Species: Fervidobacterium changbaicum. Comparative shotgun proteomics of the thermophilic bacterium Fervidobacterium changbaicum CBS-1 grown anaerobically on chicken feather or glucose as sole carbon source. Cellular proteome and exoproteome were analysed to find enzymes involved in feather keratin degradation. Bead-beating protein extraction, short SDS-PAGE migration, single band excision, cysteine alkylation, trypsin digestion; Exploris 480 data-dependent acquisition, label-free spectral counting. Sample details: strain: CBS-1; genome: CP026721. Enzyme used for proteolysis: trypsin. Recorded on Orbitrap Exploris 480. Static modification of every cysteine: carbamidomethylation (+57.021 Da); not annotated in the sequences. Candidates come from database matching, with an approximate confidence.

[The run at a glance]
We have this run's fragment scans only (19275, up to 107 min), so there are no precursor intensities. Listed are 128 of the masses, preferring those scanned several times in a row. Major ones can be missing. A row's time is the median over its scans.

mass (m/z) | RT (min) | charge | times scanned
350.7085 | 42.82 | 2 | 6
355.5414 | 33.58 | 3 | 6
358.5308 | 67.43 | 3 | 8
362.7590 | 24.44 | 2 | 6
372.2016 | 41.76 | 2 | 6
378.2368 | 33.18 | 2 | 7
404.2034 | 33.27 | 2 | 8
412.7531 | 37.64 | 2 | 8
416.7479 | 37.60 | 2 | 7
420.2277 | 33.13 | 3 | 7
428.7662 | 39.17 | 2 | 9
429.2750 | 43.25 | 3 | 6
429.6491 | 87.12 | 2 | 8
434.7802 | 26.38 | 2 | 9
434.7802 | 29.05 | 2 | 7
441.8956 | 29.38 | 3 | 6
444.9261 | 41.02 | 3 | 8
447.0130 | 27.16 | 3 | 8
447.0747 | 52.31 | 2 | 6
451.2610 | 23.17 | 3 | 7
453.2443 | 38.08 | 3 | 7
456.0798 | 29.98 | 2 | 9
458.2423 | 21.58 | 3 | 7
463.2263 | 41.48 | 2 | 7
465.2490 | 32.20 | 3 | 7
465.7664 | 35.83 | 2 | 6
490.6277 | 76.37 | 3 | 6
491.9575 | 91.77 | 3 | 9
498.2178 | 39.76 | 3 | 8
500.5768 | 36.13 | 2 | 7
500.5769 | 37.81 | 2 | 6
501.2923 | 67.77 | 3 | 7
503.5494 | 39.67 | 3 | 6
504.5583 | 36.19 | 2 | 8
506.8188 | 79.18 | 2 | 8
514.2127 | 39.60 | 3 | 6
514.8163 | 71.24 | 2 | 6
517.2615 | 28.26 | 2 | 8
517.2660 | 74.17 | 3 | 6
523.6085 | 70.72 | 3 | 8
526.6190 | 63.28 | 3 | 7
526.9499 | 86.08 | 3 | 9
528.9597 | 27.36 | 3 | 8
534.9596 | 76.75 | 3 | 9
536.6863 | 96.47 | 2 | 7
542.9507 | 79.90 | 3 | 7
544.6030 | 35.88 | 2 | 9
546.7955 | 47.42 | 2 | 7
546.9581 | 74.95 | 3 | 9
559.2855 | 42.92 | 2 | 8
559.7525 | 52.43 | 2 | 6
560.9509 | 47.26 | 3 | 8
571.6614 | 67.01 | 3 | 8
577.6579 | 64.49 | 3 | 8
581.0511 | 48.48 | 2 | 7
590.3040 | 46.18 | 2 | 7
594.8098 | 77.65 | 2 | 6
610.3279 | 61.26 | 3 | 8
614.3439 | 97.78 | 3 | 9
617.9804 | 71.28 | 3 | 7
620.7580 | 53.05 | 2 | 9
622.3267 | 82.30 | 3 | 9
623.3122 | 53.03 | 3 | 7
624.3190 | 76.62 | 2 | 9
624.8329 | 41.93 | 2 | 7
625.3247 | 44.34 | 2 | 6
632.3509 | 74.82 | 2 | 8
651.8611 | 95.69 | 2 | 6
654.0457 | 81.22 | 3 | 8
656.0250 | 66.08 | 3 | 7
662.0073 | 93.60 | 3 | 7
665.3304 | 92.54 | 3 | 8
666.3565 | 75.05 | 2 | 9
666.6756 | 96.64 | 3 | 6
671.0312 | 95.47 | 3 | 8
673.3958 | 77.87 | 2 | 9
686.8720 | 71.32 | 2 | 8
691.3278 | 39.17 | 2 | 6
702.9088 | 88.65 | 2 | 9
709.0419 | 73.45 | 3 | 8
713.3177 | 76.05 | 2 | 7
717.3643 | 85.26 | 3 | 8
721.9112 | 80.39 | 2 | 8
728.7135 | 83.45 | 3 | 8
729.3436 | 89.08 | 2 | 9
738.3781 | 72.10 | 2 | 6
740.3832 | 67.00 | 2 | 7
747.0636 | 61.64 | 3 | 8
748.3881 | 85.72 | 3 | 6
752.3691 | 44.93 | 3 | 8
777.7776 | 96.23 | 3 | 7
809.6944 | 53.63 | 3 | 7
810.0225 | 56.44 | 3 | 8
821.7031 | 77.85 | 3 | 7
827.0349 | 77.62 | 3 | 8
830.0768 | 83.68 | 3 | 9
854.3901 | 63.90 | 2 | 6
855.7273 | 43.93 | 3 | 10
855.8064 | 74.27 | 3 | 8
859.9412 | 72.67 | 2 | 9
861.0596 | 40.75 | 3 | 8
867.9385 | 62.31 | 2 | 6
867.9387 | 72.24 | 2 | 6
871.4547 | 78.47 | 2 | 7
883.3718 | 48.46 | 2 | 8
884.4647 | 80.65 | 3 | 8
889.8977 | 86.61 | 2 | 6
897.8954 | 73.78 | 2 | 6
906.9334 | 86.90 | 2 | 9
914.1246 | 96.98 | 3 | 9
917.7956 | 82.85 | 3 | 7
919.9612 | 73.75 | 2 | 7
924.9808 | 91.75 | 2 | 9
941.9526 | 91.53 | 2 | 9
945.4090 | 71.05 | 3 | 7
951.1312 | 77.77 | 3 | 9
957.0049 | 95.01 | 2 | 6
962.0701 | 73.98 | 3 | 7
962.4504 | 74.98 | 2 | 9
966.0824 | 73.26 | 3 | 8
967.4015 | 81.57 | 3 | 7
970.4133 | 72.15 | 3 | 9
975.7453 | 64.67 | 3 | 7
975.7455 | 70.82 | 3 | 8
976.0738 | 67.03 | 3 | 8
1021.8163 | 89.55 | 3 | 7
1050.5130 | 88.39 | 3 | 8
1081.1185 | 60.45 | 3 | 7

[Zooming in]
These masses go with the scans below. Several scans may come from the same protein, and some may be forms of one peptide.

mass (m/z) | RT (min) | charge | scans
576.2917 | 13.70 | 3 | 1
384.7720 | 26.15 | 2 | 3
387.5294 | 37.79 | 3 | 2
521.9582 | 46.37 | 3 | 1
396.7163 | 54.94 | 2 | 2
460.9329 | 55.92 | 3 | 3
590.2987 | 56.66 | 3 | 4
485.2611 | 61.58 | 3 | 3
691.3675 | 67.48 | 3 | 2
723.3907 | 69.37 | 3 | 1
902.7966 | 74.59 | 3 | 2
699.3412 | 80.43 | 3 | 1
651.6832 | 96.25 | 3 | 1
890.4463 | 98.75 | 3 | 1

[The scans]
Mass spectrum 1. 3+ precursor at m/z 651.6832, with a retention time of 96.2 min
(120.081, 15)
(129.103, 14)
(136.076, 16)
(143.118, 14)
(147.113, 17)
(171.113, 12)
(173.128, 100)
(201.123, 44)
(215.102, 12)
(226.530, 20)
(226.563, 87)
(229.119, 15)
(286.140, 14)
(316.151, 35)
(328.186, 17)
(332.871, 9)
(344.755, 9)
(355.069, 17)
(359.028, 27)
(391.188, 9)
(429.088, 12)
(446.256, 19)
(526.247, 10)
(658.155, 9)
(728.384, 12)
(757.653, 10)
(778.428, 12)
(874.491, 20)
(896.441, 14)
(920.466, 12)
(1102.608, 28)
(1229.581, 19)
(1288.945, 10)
Best hit: LGIDVIIDFAHSPDALEK
Conf.: 90%
Competing matches: none close
Fragment annotation:
| m/z | ion |
|---|---|
| 147.113 | y_1 |
| 896.441 | y_8 |
| 1229.581 | y_11 |
| 728.384 | y_13^2 |
| 920.466 | y_17^2 |
| 171.113 | b_2 |
| 129.103 | y_1-H2O |
| 143.118 | a_2 |
| 120.081 | Imm-F |

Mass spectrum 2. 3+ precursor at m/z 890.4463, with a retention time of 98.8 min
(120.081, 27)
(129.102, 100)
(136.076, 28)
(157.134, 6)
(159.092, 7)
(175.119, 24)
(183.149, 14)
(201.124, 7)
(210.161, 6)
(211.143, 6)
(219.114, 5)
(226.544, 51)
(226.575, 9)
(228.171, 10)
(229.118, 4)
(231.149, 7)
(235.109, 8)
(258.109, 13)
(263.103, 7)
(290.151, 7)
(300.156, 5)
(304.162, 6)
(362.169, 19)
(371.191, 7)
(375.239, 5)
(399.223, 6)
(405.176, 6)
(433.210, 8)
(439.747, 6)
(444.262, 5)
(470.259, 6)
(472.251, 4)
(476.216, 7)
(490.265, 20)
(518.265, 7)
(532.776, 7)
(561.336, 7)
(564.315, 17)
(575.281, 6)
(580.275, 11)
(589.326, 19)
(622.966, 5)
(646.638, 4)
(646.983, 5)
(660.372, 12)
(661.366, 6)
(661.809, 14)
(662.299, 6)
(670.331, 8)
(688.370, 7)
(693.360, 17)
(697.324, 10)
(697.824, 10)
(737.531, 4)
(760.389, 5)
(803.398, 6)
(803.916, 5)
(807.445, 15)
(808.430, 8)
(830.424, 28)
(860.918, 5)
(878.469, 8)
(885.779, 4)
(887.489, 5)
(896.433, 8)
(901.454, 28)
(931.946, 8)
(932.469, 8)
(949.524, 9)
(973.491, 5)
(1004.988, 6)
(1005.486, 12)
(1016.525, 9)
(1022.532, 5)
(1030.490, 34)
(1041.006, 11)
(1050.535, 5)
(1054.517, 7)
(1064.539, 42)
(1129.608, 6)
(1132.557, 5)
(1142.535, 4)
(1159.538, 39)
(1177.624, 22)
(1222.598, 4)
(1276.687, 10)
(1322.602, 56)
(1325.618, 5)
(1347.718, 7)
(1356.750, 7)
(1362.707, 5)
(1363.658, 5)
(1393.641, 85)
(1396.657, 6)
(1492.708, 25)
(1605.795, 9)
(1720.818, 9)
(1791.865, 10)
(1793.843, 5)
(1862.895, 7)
Best hit: KVFDVAFAADLVAYEEAHEFLER
Conf.: 99%
Competing matches: none close
Fragment annotation:
| m/z | ion |
|---|---|
| 175.119 | y_1 |
| 304.162 | y_2 |
| 564.315 | y_4 |
| 693.360 | y_5 |
| 830.424 | y_6 |
| 901.454 | y_7 |
| 1030.490 | y_8 |
| 1159.538 | y_9 |
| 580.275 | y_9^2 |
| 1322.602 | y_10 |
| 661.809 | y_10^2 |
| 1393.641 | y_11 |
| 697.324 | y_11^2 |
| 1492.708 | y_12 |
| 1605.795 | y_13 |
| 803.398 | y_13^2 |
| 1720.818 | y_14 |
| 860.918 | y_14^2 |
| 1791.865 | y_15 |
| 896.433 | y_15^2 |
| 1862.895 | y_16 |
| 931.946 | y_16^2 |
| 1005.486 | y_17^2 |
| 1041.006 | y_18^2 |
| 228.171 | b_2 |
| 375.239 | b_3 |
| 490.265 | b_4 |
| 589.326 | b_5 |
| 660.372 | b_6 |
| 807.445 | b_7 |
| 878.469 | b_8 |
| 439.747 | b_8^2 |
| 949.524 | b_9 |
| 1064.539 | b_10 |
| 532.776 | b_10^2 |
| 1177.624 | b_11 |
| 1276.687 | b_12 |
| 1347.718 | b_13 |
| 210.161 | b_2-H2O |
| 211.143 | b_2-NH3 |
| 472.251 | b_4-H2O |
| 561.336 | a_5 |
| 201.124 | internal DL-CO |
| 219.114 | internal AF |
| 229.118 | internal DL |
| 235.109 | internal AY |
| 258.109 | internal AAD |
| 263.103 | internal FD |
| 290.151 | internal AFA |
| 300.156 | internal ADL |
| 362.169 | internal VFD |
| 371.191 | internal AADL |
| 399.223 | internal ADLV |
| 405.176 | internal FAAD |
| 433.210 | internal FDVA |
| 120.081 | Imm-F |
| 136.076 | Imm-Y |
| 697.824 | y_11^2 isotope |

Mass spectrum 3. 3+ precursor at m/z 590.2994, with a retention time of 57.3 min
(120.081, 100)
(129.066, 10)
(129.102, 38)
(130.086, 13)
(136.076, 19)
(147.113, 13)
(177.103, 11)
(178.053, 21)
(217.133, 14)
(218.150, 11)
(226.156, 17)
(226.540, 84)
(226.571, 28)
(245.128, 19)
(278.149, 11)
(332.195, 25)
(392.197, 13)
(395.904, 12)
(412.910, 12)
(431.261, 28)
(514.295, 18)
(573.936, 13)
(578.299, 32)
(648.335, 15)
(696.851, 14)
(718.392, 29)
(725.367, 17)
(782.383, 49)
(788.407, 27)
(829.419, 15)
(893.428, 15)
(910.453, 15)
Best hit: NPKPFFGAQGFM[Oxidation]VNAK
Conf.: 99%
Competing matches: none close
Fragment annotation:
| m/z | ion |
|---|---|
| 147.113 | y_1 |
| 218.150 | y_2 |
| 332.195 | y_3 |
| 431.261 | y_4 |
| 578.299 | y_5 |
| 725.367 | y_6 |
| 782.383 | y_7 |
| 910.453 | y_8 |
| 788.407 | b_7 |
| 129.102 | y_1-H2O |
| 130.086 | y_1-NH3 |
| 514.295 | y_5-CH4SO |
| 718.392 | y_7-CH4SO |
| 893.428 | y_8-NH3 |
| 129.066 | internal GA |
| 217.133 | internal PF-CO |
| 226.156 | internal PK |
| 245.128 | internal PF |
| 392.197 | internal PFF |
| 120.081 | Imm-F |

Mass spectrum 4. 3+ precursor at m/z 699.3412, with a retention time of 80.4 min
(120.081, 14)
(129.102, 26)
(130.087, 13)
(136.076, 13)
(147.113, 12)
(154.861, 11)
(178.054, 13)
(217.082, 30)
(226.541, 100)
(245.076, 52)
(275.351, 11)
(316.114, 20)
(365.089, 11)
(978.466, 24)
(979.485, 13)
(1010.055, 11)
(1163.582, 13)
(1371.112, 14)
Best hit: DEALEEFVGKPVDEIYDK
Conf.: 90%
Competing matches: none close
Fragment annotation:
| m/z | ion |
|---|---|
| 147.113 | y_1 |
| 978.466 | y_8 |
| 1163.582 | y_10 |
| 245.076 | b_2 |
| 316.114 | b_3 |
| 129.102 | y_1-H2O |
| 130.087 | y_1-NH3 |
| 217.082 | a_2 |
| 120.081 | Imm-F |
| 136.076 | Imm-Y |

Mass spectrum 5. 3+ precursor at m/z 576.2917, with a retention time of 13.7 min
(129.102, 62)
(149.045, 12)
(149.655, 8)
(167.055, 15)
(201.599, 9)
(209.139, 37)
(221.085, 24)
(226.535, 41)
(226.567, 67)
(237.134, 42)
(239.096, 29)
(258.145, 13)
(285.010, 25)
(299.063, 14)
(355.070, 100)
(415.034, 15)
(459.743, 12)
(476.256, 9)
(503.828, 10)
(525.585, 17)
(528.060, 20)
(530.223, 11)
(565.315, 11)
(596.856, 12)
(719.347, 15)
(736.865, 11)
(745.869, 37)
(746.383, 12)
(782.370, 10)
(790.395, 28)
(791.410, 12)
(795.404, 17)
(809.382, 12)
Best hit: HVGLSAEDKAEEGKEK
Conf.: 90%
Competing matches: none close
Fragment annotation:
| m/z | ion |
|---|---|
| 719.347 | y_6 |
| 790.395 | y_7 |
| 459.743 | y_8^2 |
| 745.869 | y_14^2 |
| 795.404 | y_15^2 |
| 237.134 | b_2 |
| 565.315 | b_6 |
| 809.382 | b_8 |
| 129.102 | y_1-H2O |
| 258.145 | y_2-H2O |
| 736.865 | y_14-H2O^2 |
| 476.256 | b_5-H2O |
| 782.370 | b_15-NH3^2 |
| 209.139 | a_2 |

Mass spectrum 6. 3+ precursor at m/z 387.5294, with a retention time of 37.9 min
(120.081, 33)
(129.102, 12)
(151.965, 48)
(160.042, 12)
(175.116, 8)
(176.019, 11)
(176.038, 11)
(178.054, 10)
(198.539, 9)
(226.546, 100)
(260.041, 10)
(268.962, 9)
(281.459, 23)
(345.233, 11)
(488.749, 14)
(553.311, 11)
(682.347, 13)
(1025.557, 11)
Best hit: SPFFESYKR
Conf.: 95%
Competing matches: none close
Fragment annotation:
| m/z | ion |
|---|---|
| 175.116 | y_1 |
| 553.311 | y_4 |
| 682.347 | y_5 |
| 488.749 | y_7^2 |
| 120.081 | Imm-F |

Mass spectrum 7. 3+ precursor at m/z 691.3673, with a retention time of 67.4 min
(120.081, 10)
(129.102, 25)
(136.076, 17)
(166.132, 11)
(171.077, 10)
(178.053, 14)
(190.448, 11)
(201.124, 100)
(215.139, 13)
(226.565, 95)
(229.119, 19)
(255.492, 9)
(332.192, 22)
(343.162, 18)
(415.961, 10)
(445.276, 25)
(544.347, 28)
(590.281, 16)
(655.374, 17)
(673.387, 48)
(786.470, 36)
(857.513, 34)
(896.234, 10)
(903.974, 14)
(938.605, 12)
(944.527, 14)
Best hit: DINAKLEENTSAIEVLNAK
Conf.: 99%
Competing matches: none close
Fragment annotation:
| m/z | ion |
|---|---|
| 332.192 | y_3 |
| 445.276 | y_4 |
| 544.347 | y_5 |
| 673.387 | y_6 |
| 786.470 | y_7 |
| 857.513 | y_8 |
| 944.527 | y_9 |
| 229.119 | b_2 |
| 343.162 | b_3 |
| 655.374 | b_6 |
| 129.102 | y_1-H2O |
| 201.124 | a_2 |

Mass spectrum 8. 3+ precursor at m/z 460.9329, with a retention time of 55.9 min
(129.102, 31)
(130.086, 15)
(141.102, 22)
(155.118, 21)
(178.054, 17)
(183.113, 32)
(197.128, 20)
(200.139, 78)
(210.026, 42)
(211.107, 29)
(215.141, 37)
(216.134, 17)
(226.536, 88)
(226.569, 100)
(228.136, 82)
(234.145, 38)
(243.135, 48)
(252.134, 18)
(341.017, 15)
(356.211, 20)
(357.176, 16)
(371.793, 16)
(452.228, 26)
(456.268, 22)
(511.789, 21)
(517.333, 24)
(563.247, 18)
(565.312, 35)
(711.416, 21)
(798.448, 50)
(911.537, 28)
Best hit: INIEISGHGIISK
Conf.: 99%
Competing matches: none close
Fragment annotation:
| m/z | ion |
|---|---|
| 234.145 | y_2 |
| 517.333 | y_5 |
| 711.416 | y_7 |
| 356.211 | y_7^2 |
| 798.448 | y_8 |
| 911.537 | y_9 |
| 456.268 | y_9^2 |
| 228.136 | b_2 |
| 129.102 | y_1-H2O |
| 130.086 | y_1-NH3 |
| 216.134 | y_2-H2O |
| 511.789 | y_10-H2O^2 |
| 211.107 | b_2-NH3 |
| 200.139 | a_2 |
| 215.141 | internal IE-CO |
| 243.135 | internal IE |
| 357.176 | internal NIE |

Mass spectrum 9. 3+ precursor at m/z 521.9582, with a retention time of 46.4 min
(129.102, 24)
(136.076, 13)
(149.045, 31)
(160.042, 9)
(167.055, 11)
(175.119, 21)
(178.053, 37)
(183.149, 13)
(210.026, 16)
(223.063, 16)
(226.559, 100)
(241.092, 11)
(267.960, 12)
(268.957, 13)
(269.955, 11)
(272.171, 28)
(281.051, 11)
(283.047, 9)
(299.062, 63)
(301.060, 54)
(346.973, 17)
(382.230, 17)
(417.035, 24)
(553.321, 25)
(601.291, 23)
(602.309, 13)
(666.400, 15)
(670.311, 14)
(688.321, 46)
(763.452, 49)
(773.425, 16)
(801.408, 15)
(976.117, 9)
Best hit: RIDTDSIPLQIHR
Conf.: 99%
Competing matches: none close
Fragment annotation:
| m/z | ion |
|---|---|
| 175.119 | y_1 |
| 553.321 | y_4 |
| 666.400 | y_5 |
| 763.452 | y_6 |
| 382.230 | y_6^2 |
| 601.291 | b_5 |
| 688.321 | b_6 |
| 801.408 | b_7 |
| 670.311 | b_6-H2O |

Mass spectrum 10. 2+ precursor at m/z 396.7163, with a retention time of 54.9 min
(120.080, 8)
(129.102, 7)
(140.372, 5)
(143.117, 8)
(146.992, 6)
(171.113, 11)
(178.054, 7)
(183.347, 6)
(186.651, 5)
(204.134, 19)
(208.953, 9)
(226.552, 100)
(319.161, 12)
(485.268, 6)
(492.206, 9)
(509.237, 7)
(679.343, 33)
Best hit: LVFNDGK
Conf.: 70%
Competing matches: none of these (30%)
Fragment annotation:
| m/z | ion |
|---|---|
| 204.134 | y_2 |
| 319.161 | y_3 |
| 679.343 | y_6 |
| 129.102 | y_1-H2O |
| 120.080 | Imm-F |

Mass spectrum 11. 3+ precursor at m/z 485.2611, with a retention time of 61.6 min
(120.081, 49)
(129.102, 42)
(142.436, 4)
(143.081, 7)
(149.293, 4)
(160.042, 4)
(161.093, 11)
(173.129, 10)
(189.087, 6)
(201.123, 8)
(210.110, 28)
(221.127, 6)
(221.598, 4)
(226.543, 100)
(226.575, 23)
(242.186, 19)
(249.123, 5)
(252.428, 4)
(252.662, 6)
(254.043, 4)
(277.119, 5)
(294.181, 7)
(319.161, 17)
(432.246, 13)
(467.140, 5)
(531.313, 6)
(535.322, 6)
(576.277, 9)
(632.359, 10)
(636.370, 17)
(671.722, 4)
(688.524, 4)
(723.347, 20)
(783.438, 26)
Best hit: NGKFEFVTVIKGD
Conf.: 99%
Competing matches: none close
Fragment annotation:
| m/z | ion |
|---|---|
| 319.161 | y_3 |
| 432.246 | y_4 |
| 531.313 | y_5 |
| 632.359 | y_6 |
| 576.277 | b_5 |
| 723.347 | b_6 |
| 120.081 | Imm-F |

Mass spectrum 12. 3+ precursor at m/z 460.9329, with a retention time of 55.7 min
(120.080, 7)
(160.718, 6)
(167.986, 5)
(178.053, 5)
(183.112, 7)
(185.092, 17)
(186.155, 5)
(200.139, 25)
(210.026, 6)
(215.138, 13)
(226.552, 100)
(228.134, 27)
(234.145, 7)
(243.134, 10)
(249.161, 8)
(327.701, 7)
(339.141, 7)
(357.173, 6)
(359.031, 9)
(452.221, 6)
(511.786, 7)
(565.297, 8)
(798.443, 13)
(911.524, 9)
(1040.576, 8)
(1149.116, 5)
Same precursor as scan 8 and at about the same time. The peaks in common include that scan's b_2, y_2, y_8 and y_9.
Best hit: INIEISGHGIISK
Conf.: 99%
Competing matches: none close
Fragment annotation:
| m/z | ion |
|---|---|
| 234.145 | y_2 |
| 327.701 | y_6^2 |
| 798.443 | y_8 |
| 911.524 | y_9 |
| 1040.576 | y_10 |
| 228.134 | b_2 |
| 511.786 | y_10-H2O^2 |
| 200.139 | a_2 |
| 339.141 | internal SGHG |
| 357.173 | internal NIE |

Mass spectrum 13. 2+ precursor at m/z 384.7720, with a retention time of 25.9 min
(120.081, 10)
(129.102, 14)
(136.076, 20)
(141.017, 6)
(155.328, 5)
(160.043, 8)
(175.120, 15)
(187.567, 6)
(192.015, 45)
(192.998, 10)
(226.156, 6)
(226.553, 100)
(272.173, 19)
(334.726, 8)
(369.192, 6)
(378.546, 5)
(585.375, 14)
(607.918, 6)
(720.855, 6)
Best hit: no reliable match

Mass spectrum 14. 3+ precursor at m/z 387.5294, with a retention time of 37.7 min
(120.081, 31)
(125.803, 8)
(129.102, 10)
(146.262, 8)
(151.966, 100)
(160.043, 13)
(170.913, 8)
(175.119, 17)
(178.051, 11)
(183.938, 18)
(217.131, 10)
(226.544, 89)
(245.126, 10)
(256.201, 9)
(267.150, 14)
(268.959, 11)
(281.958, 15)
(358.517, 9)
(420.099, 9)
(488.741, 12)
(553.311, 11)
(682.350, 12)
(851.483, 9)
The same precursor as scan 6 and at about the same time. The peaks in common include that scan's y_1, y_4, y_5 and y_7^2.
Best hit: SPFFESYKR
Conf.: 90%
Competing matches: none close
Fragment annotation:
| m/z | ion |
|---|---|
| 175.119 | y_1 |
| 553.311 | y_4 |
| 682.350 | y_5 |
| 488.741 | y_7^2 |
| 358.517 | y_8^3 |
| 120.081 | Imm-F |

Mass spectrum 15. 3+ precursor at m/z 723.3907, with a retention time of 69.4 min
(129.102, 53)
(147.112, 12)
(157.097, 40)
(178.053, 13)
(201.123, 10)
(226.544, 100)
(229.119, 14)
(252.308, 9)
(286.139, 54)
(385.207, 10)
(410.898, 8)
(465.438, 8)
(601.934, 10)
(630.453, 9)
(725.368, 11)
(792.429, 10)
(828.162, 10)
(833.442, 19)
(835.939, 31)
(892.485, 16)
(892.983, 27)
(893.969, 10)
Best hit: GVEVISTGGTAHLLSESGINVK
Conf.: 90%
Competing matches: none close
Fragment annotation:
| m/z | ion |
|---|---|
| 147.112 | y_1 |
| 833.442 | y_8 |
| 792.429 | y_16^2 |
| 835.939 | y_17^2 |
| 892.485 | y_18^2 |
| 157.097 | b_2 |
| 286.139 | b_3 |
| 385.207 | b_4 |
| 129.102 | a_2 |
| 201.123 | internal IS |
| 229.119 | internal VE |
| 892.983 | y_18^2 isotope |

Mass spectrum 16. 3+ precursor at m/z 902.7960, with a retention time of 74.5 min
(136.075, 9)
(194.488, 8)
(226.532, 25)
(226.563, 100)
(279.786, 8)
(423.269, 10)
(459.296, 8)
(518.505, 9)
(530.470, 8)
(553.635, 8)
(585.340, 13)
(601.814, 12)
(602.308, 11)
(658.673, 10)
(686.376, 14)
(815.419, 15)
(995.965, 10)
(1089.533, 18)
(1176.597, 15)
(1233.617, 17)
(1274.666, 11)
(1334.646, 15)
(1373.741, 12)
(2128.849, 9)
Best hit: NAEGLREGVYLAVTGPTYETPAEIR
Conf.: 90%
Competing matches: none close
Fragment annotation:
| m/z | ion |
|---|---|
| 585.340 | y_5 |
| 686.376 | y_6 |
| 815.419 | y_7 |
| 1176.597 | y_10 |
| 1233.617 | y_11 |
| 1334.646 | y_12 |
| 1089.533 | b_10 |
| 601.814 | b_11^2 |
| 136.075 | Imm-Y |

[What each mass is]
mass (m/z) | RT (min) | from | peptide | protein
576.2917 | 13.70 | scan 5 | HVGLSAEDKAEEGKEK | -
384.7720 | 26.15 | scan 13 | no label | -
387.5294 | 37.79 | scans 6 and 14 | SPFFESYKR | -
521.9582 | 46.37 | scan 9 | RIDTDSIPLQIHR | -
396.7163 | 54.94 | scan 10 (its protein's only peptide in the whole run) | LVFNDGK (uncertain) | flgK, if the peptide is right (rests on one peptide)
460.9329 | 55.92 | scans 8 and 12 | INIEISGHGIISK | -
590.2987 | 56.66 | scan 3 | NPKPFFGAQGFM[Oxidation]VNAK | -
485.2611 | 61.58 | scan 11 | NGKFEFVTVIKGD | -
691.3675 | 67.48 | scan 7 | DINAKLEENTSAIEVLNAK | -
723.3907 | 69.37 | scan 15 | GVEVISTGGTAHLLSESGINVK | -
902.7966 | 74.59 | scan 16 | NAEGLREGVYLAVTGPTYETPAEIR | -
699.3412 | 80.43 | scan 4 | DEALEEFVGKPVDEIYDK | -
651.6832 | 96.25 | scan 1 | LGIDVIIDFAHSPDALEK | -
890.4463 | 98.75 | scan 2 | KVFDVAFAADLVAYEEAHEFLER | -